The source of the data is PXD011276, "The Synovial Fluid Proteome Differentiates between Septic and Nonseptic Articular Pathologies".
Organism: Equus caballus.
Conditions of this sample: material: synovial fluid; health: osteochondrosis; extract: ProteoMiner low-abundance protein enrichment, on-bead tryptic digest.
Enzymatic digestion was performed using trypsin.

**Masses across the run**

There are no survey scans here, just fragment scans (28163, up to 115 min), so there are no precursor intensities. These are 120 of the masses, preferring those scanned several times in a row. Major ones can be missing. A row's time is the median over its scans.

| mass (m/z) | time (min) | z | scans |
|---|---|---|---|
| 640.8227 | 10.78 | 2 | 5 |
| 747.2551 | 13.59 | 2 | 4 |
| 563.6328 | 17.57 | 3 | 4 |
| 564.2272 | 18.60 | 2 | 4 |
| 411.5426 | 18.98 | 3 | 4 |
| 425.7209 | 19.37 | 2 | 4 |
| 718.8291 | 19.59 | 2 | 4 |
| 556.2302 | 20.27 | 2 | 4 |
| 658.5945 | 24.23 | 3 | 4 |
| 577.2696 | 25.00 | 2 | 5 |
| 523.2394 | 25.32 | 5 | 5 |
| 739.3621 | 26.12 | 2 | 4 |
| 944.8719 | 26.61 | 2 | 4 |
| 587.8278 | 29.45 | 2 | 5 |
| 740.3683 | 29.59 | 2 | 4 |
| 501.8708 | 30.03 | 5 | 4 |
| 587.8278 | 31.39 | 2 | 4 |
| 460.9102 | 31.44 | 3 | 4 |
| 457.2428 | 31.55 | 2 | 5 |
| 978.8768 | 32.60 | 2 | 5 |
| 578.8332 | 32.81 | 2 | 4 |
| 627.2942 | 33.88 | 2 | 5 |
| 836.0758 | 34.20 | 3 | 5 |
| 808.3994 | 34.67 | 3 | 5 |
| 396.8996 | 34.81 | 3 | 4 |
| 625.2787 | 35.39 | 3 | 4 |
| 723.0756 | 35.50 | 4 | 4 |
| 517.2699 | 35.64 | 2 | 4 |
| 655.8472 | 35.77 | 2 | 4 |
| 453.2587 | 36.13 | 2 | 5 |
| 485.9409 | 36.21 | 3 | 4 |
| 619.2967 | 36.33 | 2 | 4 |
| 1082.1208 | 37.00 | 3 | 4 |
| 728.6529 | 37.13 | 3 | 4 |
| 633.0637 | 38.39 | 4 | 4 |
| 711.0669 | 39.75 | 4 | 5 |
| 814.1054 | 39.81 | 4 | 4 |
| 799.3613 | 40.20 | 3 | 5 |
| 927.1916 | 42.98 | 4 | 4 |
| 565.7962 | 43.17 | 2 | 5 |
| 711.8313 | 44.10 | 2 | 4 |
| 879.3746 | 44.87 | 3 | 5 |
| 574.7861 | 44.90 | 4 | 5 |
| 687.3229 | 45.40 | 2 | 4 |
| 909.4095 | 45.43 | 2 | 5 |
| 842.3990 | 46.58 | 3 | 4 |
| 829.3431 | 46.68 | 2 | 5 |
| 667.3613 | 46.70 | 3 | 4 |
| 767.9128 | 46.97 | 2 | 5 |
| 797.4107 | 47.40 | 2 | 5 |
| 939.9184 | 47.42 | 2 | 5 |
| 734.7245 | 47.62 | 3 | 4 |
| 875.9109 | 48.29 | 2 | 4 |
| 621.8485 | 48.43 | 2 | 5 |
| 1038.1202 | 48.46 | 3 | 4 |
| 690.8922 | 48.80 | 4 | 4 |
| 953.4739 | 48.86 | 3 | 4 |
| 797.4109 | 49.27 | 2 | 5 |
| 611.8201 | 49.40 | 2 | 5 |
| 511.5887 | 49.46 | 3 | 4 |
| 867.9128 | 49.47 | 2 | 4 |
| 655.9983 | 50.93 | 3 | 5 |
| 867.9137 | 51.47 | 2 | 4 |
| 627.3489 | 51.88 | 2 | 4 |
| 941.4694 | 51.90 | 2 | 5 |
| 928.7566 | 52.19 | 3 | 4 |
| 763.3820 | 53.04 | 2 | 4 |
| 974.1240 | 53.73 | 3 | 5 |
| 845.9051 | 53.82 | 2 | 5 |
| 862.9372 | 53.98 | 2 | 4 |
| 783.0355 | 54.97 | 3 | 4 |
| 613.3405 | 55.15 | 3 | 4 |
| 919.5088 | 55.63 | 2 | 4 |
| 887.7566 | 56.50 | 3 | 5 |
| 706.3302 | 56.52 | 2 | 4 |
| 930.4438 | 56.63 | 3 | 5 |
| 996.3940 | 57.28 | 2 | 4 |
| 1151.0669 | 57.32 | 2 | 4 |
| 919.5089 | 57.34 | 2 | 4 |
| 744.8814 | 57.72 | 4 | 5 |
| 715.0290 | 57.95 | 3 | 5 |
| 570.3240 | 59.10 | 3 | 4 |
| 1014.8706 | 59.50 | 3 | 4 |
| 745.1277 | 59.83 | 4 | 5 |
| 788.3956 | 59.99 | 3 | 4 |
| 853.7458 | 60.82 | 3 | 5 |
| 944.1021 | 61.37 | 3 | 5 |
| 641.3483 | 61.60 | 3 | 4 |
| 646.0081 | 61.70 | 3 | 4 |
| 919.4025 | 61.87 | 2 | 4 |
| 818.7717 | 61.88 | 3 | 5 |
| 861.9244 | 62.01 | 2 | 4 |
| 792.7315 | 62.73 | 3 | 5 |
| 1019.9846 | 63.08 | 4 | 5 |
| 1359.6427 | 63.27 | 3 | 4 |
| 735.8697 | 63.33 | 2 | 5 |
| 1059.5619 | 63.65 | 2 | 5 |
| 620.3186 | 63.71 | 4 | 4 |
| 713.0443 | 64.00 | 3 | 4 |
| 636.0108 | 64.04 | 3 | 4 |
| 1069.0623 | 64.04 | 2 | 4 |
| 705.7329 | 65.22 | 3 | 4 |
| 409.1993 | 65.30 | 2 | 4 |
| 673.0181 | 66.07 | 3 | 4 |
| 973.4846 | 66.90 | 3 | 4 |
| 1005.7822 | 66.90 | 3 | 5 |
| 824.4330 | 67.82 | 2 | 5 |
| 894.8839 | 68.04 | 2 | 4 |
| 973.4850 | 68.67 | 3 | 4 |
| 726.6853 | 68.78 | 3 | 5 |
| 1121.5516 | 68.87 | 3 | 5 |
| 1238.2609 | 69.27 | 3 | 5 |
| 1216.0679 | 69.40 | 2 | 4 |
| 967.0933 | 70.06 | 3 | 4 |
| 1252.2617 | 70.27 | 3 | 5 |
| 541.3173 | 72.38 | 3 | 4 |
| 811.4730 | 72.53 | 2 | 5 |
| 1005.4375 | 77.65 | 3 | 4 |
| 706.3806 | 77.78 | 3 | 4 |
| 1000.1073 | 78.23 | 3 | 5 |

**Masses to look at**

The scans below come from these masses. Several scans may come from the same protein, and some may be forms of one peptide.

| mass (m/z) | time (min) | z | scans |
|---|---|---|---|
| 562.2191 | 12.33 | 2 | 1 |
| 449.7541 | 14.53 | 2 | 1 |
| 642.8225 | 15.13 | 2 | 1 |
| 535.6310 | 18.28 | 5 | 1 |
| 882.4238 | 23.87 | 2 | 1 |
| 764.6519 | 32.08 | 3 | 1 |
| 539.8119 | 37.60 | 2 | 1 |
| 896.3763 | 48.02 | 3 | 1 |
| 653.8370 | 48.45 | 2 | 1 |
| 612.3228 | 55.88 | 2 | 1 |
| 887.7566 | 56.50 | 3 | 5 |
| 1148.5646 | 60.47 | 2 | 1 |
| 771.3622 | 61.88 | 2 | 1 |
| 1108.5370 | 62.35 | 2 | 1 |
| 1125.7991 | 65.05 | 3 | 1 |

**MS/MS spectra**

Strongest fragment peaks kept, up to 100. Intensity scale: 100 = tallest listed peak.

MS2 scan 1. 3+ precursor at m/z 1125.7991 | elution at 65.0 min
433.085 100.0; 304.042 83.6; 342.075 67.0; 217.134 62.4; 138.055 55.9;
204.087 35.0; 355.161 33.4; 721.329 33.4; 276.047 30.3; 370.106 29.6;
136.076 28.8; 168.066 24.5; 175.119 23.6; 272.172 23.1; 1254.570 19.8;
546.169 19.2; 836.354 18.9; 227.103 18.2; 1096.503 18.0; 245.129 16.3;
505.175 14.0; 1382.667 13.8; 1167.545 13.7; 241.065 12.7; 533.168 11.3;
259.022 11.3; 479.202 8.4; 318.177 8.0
Explained peaks: 433.085 -> b3; 304.042 -> b2; 217.134 -> internal PF-CO; 355.161 -> internal PEQ; 721.329 -> y6; 276.047 -> a2; 175.119 -> y1; 1254.570 -> y11; 546.169 -> b4; 836.354 -> y7; 227.103 -> internal PE; 1096.503 -> y9; 245.129 -> internal PF; 1382.667 -> y12; 1167.545 -> y10; 479.202 -> y4
Rank 1: C(pyrocam)C(cam)ELPFPEQAC(cam)C(cam)AEEEKSAFIDELC(cam)GSR (prob. 40%)
Protein: Extracellular matrix protein 1 (ECM1, F6QYS3), if the peptide is right

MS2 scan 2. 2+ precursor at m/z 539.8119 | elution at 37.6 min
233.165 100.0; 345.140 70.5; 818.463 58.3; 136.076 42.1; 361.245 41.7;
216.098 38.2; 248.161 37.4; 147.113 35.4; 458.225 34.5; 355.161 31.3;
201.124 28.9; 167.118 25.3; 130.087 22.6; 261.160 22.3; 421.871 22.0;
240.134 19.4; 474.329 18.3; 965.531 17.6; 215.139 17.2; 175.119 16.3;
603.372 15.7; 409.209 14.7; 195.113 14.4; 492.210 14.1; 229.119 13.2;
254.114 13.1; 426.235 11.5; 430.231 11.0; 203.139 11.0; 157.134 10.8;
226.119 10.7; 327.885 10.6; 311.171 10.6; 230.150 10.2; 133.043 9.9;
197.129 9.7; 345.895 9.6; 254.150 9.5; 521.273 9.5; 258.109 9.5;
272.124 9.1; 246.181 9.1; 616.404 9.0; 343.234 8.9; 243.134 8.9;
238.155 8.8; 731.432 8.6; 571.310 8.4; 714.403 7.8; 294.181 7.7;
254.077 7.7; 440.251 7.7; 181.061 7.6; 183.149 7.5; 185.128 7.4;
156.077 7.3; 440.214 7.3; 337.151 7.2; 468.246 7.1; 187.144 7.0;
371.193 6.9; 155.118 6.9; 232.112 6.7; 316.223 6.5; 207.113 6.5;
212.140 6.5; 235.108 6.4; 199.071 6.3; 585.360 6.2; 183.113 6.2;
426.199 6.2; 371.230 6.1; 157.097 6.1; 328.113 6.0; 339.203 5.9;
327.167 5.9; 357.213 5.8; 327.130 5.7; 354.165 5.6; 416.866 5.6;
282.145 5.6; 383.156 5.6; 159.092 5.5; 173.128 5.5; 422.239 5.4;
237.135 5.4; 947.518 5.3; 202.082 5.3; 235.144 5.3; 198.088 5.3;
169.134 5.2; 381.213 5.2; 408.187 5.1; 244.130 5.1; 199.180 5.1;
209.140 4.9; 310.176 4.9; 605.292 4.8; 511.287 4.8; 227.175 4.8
Explained peaks: 233.165 -> a2; 345.140 -> internal SQE; 818.463 -> y7; 361.245 -> y3; 248.161 -> y2; 147.113 -> y1; 458.225 -> internal SQEI; 130.087 -> y1-NH3; 261.160 -> b2; 474.329 -> y4; 965.531 -> y8; 603.372 -> y5; 492.210 -> internal FSQE; 230.150 -> y2-H2O; 343.234 -> y3-H2O; 731.432 -> y6; 714.403 -> y6-NH3; 371.193 -> internal QEI; 585.360 -> y5-H2O; 357.213 -> y6-H2O++; 327.130 -> internal SQE-H2O; 947.518 -> y8-H2O; 605.292 -> b5
Rank 1: IFSQEILTK (prob. 99%)
Protein: Prenylcysteine oxidase 1 (PCYOX1, F6TMF6)

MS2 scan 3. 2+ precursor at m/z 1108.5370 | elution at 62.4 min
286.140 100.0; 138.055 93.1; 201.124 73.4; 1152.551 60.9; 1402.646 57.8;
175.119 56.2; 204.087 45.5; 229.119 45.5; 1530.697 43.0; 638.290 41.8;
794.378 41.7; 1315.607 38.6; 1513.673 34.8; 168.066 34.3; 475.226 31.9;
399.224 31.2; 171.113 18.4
Explained peaks: 286.140 -> b3; 201.124 -> a2; 1152.551 -> y11; 1402.646 -> y13; 175.119 -> y1; 229.119 -> b2; 1530.697 -> y14; 638.290 -> y5; 794.378 -> y7; 1315.607 -> y12; 1513.673 -> y14-NH3; 475.226 -> y4; 399.224 -> b4; 171.113 -> internal LG
Rank 1: DLGLSTVQSYGGLMGVYNGER (prob. 99%)
Protein: Prenylcysteine oxidase 1 (PCYOX1, F6TMF6)

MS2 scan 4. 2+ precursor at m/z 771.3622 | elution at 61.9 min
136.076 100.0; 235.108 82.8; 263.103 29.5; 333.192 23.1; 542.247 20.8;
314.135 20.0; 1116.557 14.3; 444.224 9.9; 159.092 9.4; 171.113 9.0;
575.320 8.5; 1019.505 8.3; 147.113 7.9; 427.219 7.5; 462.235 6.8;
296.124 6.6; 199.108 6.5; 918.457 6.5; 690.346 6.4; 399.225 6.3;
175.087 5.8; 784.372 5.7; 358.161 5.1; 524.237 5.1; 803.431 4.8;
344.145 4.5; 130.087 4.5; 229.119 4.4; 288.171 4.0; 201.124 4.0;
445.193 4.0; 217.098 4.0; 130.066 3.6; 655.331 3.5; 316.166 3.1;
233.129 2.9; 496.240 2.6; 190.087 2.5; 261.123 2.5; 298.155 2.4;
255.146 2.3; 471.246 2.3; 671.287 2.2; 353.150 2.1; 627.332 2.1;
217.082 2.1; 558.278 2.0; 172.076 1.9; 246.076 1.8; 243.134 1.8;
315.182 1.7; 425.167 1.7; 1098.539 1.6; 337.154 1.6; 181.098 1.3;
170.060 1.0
Explained peaks: 136.076 -> immonium Y; 235.108 -> a2; 263.103 -> b2; 333.192 -> y2; 542.247 -> internal PTDID; 314.135 -> internal PTD; 1116.557 -> y9; 444.224 -> y3-H2O; 159.092 -> immonium W; 171.113 -> internal PT-CO; 575.320 -> y4; 1019.505 -> y8; 147.113 -> y1; 427.219 -> internal PTDI; 462.235 -> y3; 296.124 -> internal PTD-H2O; 199.108 -> internal PT; 918.457 -> y7; 690.346 -> y5; 358.161 -> internal DIE; 803.431 -> y6; 344.145 -> internal DID; 130.087 -> y1-NH3; 229.119 -> internal DI; 201.124 -> internal DI-CO; 445.193 -> internal TDID; 655.331 -> internal PTDIDI; 316.166 -> y2-NH3; 233.129 -> internal YP-CO; 261.123 -> internal YP; 471.246 -> internal IDIE; 217.082 -> internal TD; 243.134 -> internal IE; 315.182 -> y2-H2O; 1098.539 -> y9-H2O; 181.098 -> internal PT-H2O
Rank 1: DFYPTDIDIEWK (prob. 99%)
Protein: Immunoglobulin heavy constant mu (IGHM, A0A5F5PLA4)

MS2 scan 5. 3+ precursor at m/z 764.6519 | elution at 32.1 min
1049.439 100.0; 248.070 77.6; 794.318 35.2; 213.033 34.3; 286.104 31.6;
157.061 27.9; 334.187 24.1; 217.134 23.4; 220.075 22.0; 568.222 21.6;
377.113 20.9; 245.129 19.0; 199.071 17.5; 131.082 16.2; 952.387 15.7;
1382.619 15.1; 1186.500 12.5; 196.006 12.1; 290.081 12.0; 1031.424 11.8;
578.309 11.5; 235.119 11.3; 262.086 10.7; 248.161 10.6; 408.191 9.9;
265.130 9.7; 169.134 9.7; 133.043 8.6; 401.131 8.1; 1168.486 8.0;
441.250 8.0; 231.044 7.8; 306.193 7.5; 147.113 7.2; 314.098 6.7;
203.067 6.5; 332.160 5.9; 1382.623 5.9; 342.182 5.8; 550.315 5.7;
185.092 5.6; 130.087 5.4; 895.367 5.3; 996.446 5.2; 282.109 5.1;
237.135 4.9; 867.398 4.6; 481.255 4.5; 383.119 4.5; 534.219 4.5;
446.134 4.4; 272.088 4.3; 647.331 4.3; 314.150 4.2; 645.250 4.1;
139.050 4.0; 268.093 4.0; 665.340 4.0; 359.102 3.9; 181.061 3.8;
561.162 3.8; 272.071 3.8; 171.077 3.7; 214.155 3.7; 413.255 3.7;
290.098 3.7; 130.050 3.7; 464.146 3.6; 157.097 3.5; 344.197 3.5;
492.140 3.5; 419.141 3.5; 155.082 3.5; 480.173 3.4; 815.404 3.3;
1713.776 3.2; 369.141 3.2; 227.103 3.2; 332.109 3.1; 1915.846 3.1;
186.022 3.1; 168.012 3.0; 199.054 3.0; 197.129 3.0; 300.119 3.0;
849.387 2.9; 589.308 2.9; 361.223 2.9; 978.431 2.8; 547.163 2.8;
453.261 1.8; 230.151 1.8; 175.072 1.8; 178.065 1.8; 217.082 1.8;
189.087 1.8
Explained peaks: 1049.439 -> y9; 248.070 -> b2; 794.318 -> y6; 334.187 -> internal PVH; 217.134 -> internal PF-CO; 220.075 -> a2; 568.222 -> y4; 377.113 -> b3; 245.129 -> internal PF; 199.071 -> internal ES-H2O; 952.387 -> y8; 1382.619 -> y12; 1186.500 -> y10; 290.081 -> internal C(cam)E; 1031.424 -> y9-H2O; 578.309 -> internal PFPVH; 235.119 -> internal HP; 262.086 -> internal C(cam)T; 248.161 -> y2; 408.191 -> y3; 169.134 -> internal PV-CO; 133.043 -> immonium C(cam); 1168.486 -> y10-H2O; 441.250 -> internal PFPV; 147.113 -> y1; 314.098 -> internal ESD-H2O; 203.067 -> internal SD; 332.160 -> internal SPF; 342.182 -> internal PFP; 185.092 -> internal SP; 130.087 -> y1-NH3; 895.367 -> y7; 282.109 -> internal DSP-H2O; 237.135 -> internal VH; 481.255 -> internal FPVH; 446.134 -> b4-H2O; 272.088 -> internal SDS-H2O; 314.150 -> internal SPF-H2O; 359.102 -> b3-H2O; 561.162 -> b5-H2O; 272.071 -> internal C(cam)E-H2O; 290.098 -> internal SDS; 464.146 -> b4; 157.097 -> internal SP-CO; 344.197 -> internal FPV; 492.140 -> internal C(cam)ESD; 419.141 -> internal ESDS; 155.082 -> internal PG; 1713.776 -> y15; 227.103 -> internal PE; 332.109 -> internal ESD; 1915.846 -> y17; 197.129 -> internal PV; 300.119 -> internal DSP; 589.308 -> internal PVHPGT; 547.163 -> internal PEC(cam)C(cam); 230.151 -> y2-H2O; 175.072 -> internal SD-CO; 217.082 -> internal ES; 189.087 -> internal ES-CO
Rank 1: SC(cam)ESDSPFPVHPGTPEC(cam)C(cam)TK (prob. 99%)
Protein: Vitamin D-binding protein (GC, F6T0P6)

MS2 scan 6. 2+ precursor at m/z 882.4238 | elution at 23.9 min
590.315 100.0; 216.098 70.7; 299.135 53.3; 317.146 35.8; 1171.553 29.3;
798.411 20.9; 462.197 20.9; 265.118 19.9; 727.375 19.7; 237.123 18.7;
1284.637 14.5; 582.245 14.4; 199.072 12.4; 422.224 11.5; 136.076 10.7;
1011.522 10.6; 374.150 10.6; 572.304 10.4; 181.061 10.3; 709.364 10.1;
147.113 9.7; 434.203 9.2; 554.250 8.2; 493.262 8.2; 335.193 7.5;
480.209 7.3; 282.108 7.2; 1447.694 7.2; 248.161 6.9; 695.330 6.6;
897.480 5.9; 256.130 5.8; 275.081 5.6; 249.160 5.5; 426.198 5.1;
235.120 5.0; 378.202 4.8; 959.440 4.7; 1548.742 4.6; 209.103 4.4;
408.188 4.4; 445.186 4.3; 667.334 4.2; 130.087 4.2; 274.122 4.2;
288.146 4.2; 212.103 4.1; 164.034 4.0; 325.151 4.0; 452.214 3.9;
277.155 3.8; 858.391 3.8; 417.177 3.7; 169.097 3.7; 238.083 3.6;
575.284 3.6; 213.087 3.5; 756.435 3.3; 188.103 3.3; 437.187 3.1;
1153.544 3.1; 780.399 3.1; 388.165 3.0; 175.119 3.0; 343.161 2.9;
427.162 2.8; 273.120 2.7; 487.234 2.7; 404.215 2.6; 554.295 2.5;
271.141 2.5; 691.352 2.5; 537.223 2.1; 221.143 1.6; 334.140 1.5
Explained peaks: 590.315 -> y6; 216.098 -> b2; 299.135 -> b3-H2O; 317.146 -> b3; 1171.553 -> y11; 798.411 -> y8; 462.197 -> b4-H2O; 265.118 -> internal TY; 727.375 -> y7; 237.123 -> internal TY-CO; 1284.637 -> y12; 199.072 -> b2-NH3; 422.224 -> y4; 136.076 -> immonium Y; 1011.522 -> y10; 374.150 -> internal C(cam)NV; 572.304 -> y6-H2O; 709.364 -> y7-H2O; 147.113 -> y1; 493.262 -> y5; 335.193 -> y3; 480.209 -> b4; 1447.694 -> y13; 248.161 -> y2; 897.480 -> y9; 256.130 -> internal PAS; 275.081 -> internal C(cam)N; 249.160 -> internal YI-CO; 235.120 -> internal HP; 378.202 -> internal TYI; 1548.742 -> y14; 209.103 -> internal AH; 445.186 -> internal C(cam)NVA; 130.087 -> y1-NH3; 274.122 -> internal IC(cam); 452.214 -> a4; 277.155 -> internal YI; 169.097 -> internal PA; 575.284 -> b5-H2O; 188.103 -> a2; 437.187 -> internal YIC(cam); 1153.544 -> y11-H2O; 780.399 -> y8-H2O; 388.165 -> internal IC(cam)N; 343.161 -> internal PASS; 487.234 -> internal IC(cam)NV; 404.215 -> y4-H2O
Rank 1: SQTYIC(cam)NVAHPASSTK (prob. 99%)
Protein: Immunoglobulin heavy constant mu (IGHM, A0A5F5PLA4)

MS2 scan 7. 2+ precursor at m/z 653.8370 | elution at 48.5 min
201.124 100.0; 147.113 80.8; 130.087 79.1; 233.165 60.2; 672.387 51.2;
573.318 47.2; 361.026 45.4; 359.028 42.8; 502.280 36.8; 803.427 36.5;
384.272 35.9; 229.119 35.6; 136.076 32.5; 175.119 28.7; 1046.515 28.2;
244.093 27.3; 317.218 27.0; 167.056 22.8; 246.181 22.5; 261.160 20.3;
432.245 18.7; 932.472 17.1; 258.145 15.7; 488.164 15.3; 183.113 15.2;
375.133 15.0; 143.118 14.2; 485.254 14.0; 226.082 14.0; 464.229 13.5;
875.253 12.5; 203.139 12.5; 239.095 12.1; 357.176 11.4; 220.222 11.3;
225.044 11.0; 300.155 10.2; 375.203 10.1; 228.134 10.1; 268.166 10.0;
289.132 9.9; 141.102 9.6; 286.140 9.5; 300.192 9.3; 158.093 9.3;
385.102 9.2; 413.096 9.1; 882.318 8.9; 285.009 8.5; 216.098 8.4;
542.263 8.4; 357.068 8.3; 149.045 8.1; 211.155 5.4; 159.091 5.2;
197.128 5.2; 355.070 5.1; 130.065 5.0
Explained peaks: 233.165 -> a2; 672.387 -> y6; 573.318 -> y5; 502.280 -> y4; 803.427 -> y7; 175.119 -> y1; 1046.515 -> y9; 261.160 -> b2; 932.472 -> y8; 375.133 -> internal NEM; 485.254 -> y4-NH3; 357.176 -> internal LNE; 375.203 -> b3; 268.166 -> internal VAP; 289.132 -> y2-NH3; 158.093 -> y1-NH3
Rank 1: FLNEMVAPVMR (prob. 99%)
Protein: Prenylcysteine oxidase 1 (PCYOX1, F6TMF6)

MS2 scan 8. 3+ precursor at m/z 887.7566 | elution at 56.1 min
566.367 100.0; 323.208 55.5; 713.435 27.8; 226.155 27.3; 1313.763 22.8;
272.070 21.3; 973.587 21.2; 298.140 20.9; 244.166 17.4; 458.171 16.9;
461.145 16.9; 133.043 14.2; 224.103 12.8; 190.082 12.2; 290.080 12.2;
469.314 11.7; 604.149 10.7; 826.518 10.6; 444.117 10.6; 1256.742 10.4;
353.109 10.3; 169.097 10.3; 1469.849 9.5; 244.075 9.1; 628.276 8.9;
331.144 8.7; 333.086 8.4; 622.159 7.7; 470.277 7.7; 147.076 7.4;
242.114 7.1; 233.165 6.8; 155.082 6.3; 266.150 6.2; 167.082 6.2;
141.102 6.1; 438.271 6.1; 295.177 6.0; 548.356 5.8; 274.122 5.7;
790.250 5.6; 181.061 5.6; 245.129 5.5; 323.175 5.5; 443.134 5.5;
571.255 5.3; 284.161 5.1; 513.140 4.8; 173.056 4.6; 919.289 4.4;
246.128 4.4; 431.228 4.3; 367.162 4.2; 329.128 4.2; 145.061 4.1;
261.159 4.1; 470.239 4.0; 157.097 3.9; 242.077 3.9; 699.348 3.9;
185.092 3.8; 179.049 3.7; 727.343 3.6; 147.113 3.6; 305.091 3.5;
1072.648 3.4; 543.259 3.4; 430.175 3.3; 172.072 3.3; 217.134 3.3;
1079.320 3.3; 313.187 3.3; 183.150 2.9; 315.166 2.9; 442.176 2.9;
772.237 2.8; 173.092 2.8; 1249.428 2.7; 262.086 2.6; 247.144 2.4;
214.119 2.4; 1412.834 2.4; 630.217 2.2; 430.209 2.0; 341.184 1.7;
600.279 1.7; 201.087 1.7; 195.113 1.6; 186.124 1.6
Explained peaks: 566.367 -> y5; 323.208 -> internal PPK; 713.435 -> y6; 226.155 -> y2-H2O; 1313.763 -> y12; 272.070 -> b2-H2O; 973.587 -> y8; 298.140 -> internal PAE; 244.166 -> y2; 458.171 -> internal C(cam)PAE; 133.043 -> immonium C(cam); 224.103 -> internal GPS-H2O; 290.080 -> b2; 469.314 -> y4; 604.149 -> b5-H2O; 826.518 -> y7; 444.117 -> b4-H2O; 1256.742 -> y11; 169.097 -> internal PA; 1469.849 -> y14; 628.276 -> internal PAEC(cam)LG; 331.144 -> internal C(cam)LG; 333.086 -> internal C(cam)N(deam)G; 622.159 -> b5; 470.277 -> internal FPPK; 242.114 -> internal GPS; 233.165 -> internal FI-CO; 155.082 -> internal GP; 266.150 -> internal PSV-H2O; 167.082 -> internal PS-H2O; 141.102 -> internal PA-CO; 274.122 -> internal C(cam)L; 790.250 -> b7; 245.129 -> internal FP; 571.255 -> internal PAEC(cam)L; 284.161 -> internal PSV; 173.056 -> internal N(deam)G; 919.289 -> b8; 246.128 -> internal C(cam)L-CO; 431.228 -> internal PSVF; 329.128 -> internal C(cam)PA; 145.061 -> internal N(deam)G-CO; 261.159 -> internal FI; 157.097 -> internal GV; 185.092 -> internal PS; 147.113 -> y1; 1072.648 -> y9; 217.134 -> internal FP-CO; 1079.320 -> b9; 772.237 -> b7-H2O; 173.092 -> internal AE-CO; 1249.428 -> b11; 262.086 -> a2; 247.144 -> internal VF; 214.119 -> internal GVG; 1412.834 -> y13; 430.209 -> internal C(cam)LGV; 341.184 -> internal VGPS; 201.087 -> internal AE; 195.113 -> internal PP
Rank 1: EC(cam)N(deam)GC(cam)PAEC(cam)LGVGPSVFIFPPKPK (prob. 95%)
Protein: Immunoglobulin heavy constant mu (IGHM, A0A5F5PLA4)

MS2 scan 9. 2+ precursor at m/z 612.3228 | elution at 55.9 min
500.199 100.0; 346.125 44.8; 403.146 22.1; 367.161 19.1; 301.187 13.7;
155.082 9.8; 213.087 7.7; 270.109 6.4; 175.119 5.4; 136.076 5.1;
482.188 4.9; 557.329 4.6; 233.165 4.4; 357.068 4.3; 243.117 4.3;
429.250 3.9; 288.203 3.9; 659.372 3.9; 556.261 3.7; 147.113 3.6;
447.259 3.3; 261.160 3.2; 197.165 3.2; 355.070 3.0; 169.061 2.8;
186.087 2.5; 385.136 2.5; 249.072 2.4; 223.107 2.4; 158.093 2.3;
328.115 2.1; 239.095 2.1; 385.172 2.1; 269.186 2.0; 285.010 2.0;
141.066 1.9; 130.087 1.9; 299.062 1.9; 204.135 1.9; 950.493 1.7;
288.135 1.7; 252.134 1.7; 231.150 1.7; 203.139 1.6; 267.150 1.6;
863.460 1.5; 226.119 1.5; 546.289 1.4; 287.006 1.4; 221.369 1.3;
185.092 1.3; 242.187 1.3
Explained peaks: no ion series assigned
Rank 1: not identified

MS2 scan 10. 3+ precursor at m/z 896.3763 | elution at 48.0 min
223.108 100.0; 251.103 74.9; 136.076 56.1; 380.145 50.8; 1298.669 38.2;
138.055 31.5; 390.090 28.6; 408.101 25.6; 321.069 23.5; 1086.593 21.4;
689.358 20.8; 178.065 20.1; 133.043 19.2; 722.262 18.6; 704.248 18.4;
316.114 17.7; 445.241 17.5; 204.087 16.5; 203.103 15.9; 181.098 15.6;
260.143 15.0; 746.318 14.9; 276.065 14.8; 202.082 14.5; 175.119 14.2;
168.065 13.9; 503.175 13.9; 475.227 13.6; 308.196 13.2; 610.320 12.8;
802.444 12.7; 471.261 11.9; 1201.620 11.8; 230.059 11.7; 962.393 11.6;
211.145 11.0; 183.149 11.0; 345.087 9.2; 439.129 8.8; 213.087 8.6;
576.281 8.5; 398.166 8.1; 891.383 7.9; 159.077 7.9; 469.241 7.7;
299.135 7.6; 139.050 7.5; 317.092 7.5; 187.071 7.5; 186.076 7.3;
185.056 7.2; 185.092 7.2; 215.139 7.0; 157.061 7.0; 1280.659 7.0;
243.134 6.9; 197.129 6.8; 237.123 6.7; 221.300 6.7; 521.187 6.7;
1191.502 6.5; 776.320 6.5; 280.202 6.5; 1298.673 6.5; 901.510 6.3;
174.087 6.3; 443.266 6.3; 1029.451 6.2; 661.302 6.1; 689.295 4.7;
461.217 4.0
Explained peaks: 136.076 -> immonium Y; 390.090 -> b3-H2O; 408.101 -> b3; 321.069 -> b2; 133.043 -> a1; 722.262 -> b6; 704.248 -> b6-H2O; 316.114 -> internal DAE; 445.241 -> y4; 203.103 -> y2; 746.318 -> internal PPLYC(cam)D; 503.175 -> b4-H2O; 308.196 -> internal PPL; 471.261 -> internal PPLY; 439.129 -> internal YC(cam)D; 576.281 -> y5; 891.383 -> y8; 299.135 -> y3-H2O; 185.092 -> y2-H2O; 521.187 -> b4; 1029.451 -> b9; 461.217 -> internal MKNS
Rank 1: C(cam)C(cam)SINSPPLYC(cam)DSEIDAEMKNSP (prob. 90%)
Protein: Vitamin D-binding protein (GC, F6T0P6)

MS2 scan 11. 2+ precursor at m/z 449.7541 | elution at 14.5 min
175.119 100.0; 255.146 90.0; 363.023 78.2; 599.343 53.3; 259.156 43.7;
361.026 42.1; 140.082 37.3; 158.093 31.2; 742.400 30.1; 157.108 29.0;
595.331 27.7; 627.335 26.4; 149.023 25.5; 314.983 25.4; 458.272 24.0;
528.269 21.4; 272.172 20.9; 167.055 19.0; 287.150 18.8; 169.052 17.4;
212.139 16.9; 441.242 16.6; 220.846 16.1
Explained peaks: 175.119 -> y1; 255.146 -> y2-NH3; 599.343 -> a5; 158.093 -> y1-NH3; 742.400 -> y6; 157.108 -> y1-H2O; 595.331 -> y5; 627.335 -> b5; 458.272 -> y4; 528.269 -> b4; 272.172 -> y2; 287.150 -> b2-NH3
Rank 1: RFHSVPR (prob. 99%)
Protein: Extracellular matrix protein 1 (ECM1, F6QYS3)

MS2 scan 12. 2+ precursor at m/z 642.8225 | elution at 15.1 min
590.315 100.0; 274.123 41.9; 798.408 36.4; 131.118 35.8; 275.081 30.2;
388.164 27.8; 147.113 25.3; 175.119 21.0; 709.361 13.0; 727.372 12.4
Relative to scan 6, the neutral mass is about 479.20 Da lighter. Shared peaks include scan 6's y1, y6, y7 and y8.
Explained peaks: 590.315 -> y6; 274.123 -> b2; 798.408 -> y8; 275.081 -> internal C(cam)N; 388.164 -> b3; 147.113 -> y1; 709.361 -> y7-H2O; 727.372 -> y7
Rank 1: IC(cam)NVAHPASSTK (prob. 99%)
Protein: Immunoglobulin heavy constant mu (IGHM, A0A5F5PLA4)

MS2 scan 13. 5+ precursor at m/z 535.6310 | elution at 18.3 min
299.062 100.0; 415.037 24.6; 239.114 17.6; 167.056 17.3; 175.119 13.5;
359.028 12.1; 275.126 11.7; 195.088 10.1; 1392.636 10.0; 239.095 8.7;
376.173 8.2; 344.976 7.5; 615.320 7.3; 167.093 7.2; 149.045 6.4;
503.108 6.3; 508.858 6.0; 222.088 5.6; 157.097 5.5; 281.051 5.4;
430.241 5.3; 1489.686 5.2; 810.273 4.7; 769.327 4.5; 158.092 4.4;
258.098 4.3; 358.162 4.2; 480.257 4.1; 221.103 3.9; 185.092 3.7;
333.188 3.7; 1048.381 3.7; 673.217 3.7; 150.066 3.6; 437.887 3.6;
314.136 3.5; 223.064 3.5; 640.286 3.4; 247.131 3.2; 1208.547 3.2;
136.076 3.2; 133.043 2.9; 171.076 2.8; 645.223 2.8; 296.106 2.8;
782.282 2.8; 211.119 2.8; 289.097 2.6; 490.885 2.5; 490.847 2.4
Explained peaks: 239.114 -> b2; 175.119 -> y1; 1392.636 -> y12; 376.173 -> b3; 1489.686 -> y13; 769.327 -> y6; 158.092 -> y1-NH3; 358.162 -> b3-H2O; 480.257 -> y4; 221.103 -> b2-H2O; 333.188 -> y3; 1048.381 -> b8; 640.286 -> y5; 1208.547 -> y10; 133.043 -> immonium C(cam); 211.119 -> a2
Rank 1: THHHSC(cam)C(cam)QHPPSPARDEC(cam)FASR (prob. 99%)
Protein: Extracellular matrix protein 1 (ECM1, F6QYS3)

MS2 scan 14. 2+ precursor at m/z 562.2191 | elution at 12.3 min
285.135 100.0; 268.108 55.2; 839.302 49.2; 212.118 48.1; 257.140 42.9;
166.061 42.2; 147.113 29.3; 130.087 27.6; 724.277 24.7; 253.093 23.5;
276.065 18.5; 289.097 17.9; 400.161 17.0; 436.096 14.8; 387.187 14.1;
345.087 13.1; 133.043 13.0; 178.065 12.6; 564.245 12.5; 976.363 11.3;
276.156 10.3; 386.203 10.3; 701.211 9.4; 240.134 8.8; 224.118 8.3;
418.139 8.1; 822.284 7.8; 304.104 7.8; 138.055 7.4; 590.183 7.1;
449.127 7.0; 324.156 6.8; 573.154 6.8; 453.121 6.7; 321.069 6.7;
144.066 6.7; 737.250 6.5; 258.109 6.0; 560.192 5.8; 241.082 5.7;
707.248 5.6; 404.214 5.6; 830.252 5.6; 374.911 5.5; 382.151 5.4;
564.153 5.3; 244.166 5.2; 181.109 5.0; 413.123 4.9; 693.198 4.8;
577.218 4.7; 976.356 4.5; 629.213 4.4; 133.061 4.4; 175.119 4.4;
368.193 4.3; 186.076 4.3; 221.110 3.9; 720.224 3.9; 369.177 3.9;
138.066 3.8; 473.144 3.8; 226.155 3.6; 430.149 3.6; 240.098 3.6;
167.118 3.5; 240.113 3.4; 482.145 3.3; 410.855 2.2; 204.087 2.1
Explained peaks: 285.135 -> b2; 839.302 -> y6; 257.140 -> a2; 147.113 -> y1; 130.087 -> y1-NH3; 724.277 -> y5; 253.093 -> internal HD; 276.065 -> internal DC(cam); 289.097 -> internal C(cam)Q; 400.161 -> b3; 436.096 -> internal DC(cam)C(cam); 387.187 -> y3-NH3; 133.043 -> immonium C(cam); 564.245 -> y4; 976.363 -> y7; 276.156 -> y2; 386.203 -> y3-H2O; 418.139 -> internal C(cam)QE; 822.284 -> y6-NH3; 449.127 -> internal C(cam)C(cam)Q; 573.154 -> internal HDC(cam)C(cam); 321.069 -> internal C(cam)C(cam); 258.109 -> internal QE; 560.192 -> b4; 707.248 -> y5-NH3; 404.214 -> y3; 382.151 -> b3-H2O; 564.153 -> internal DC(cam)C(cam)Q; 413.123 -> internal HDC(cam); 720.224 -> b5; 240.098 -> internal QE-H2O
Rank 1: FHDC(cam)C(cam)QEK (prob. 99%)
Protein: Vitamin D-binding protein (GC, F6T0P6)

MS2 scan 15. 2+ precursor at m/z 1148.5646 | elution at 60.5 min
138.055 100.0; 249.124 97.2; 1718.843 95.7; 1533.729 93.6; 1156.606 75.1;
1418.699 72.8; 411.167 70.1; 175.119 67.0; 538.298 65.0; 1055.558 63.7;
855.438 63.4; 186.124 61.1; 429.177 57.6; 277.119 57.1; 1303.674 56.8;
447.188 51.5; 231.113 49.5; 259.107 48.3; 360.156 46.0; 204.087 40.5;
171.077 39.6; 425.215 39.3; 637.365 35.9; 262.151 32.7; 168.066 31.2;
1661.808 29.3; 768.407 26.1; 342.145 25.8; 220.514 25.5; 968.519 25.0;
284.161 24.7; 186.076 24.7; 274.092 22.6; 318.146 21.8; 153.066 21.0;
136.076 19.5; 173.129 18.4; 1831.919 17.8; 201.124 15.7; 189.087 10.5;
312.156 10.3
Explained peaks: 249.124 -> a2; 1718.843 -> y15; 1533.729 -> y13; 1156.606 -> y10; 1418.699 -> y12; 175.119 -> y1; 538.298 -> y4; 1055.558 -> y9; 855.438 -> y7; 186.124 -> internal GK; 277.119 -> b2; 1303.674 -> y11; 447.188 -> b4-H2O; 259.107 -> b2-H2O; 360.156 -> b3-H2O; 171.077 -> internal TS-H2O; 425.215 -> y3; 637.365 -> y5; 262.151 -> y2; 1661.808 -> y14; 768.407 -> y6; 968.519 -> y8; 318.146 -> internal SMV; 136.076 -> immonium Y; 173.129 -> internal SL-CO; 1831.919 -> y16; 201.124 -> internal SL; 189.087 -> internal TS
Rank 1: EFTSLGKDDFTSLSMVLYSR (prob. 99%)
Protein: Vitamin D-binding protein (GC, F6T0P6)

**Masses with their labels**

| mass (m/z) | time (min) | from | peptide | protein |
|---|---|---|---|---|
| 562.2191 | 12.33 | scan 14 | FHDC(cam)C(cam)QEK | Vitamin D-binding protein (F6T0P6) |
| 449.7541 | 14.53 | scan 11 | RFHSVPR | ECM1 |
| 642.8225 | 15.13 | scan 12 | IC(cam)NVAHPASSTK | IGHM |
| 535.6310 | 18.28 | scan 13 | THHHSC(cam)C(cam)QHPPSPARDEC(cam)FASR | ECM1 |
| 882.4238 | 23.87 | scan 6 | SQTYIC(cam)NVAHPASSTK | IGHM |
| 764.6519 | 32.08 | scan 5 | SC(cam)ESDSPFPVHPGTPEC(cam)C(cam)TK | Vitamin D-binding protein (F6T0P6) |
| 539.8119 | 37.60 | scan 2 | IFSQEILTK | PCYOX1 |
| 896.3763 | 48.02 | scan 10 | C(cam)C(cam)SINSPPLYC(cam)DSEIDAEMKNSP | Vitamin D-binding protein (F6T0P6) |
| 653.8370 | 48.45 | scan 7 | FLNEMVAPVMR | PCYOX1 |
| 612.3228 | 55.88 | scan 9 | no label | - |
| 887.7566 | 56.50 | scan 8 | EC(cam)N(deam)GC(cam)PAEC(cam)LGVGPSVFIFPPKPK | IGHM |
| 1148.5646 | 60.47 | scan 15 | EFTSLGKDDFTSLSMVLYSR | Vitamin D-binding protein (F6T0P6) |
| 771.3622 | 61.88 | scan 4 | DFYPTDIDIEWK | IGHM |
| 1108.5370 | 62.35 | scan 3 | DLGLSTVQSYGGLMGVYNGER | PCYOX1 |
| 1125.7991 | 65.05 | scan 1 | C(pyrocam)C(cam)ELPFPEQAC(cam)C(cam)AEEEKSAFIDELC(cam)GSR (only a guess) | ECM1, if the peptide is right |

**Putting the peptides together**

- Scans 2, 3 and 7: 3 peptides of Prenylcysteine oxidase 1 (PCYOX1, F6TMF6). These scans cover residues 105-125, 212-222 and 404-412 of its 502 residues.
- Scans 4, 6, 8 and 12: 4 peptides of Immunoglobulin heavy constant mu (IGHM, A0A5F5PLA4). These scans cover residues 208-223, 232-255 and 378-389 of its 525 residues.
- Scans 5, 10, 14 and 15: 4 peptides of Vitamin D-binding protein (GC, F6T0P6). These scans cover residues 45-64, 109-128, 310-317 and 466-488 of its 488 residues.
- Scans 11 and 13: 2 peptides of Extracellular matrix protein 1 (ECM1, F6QYS3). These scans cover residues 339-345 and 400-421 of its 562 residues. Scan 1 may belong here too.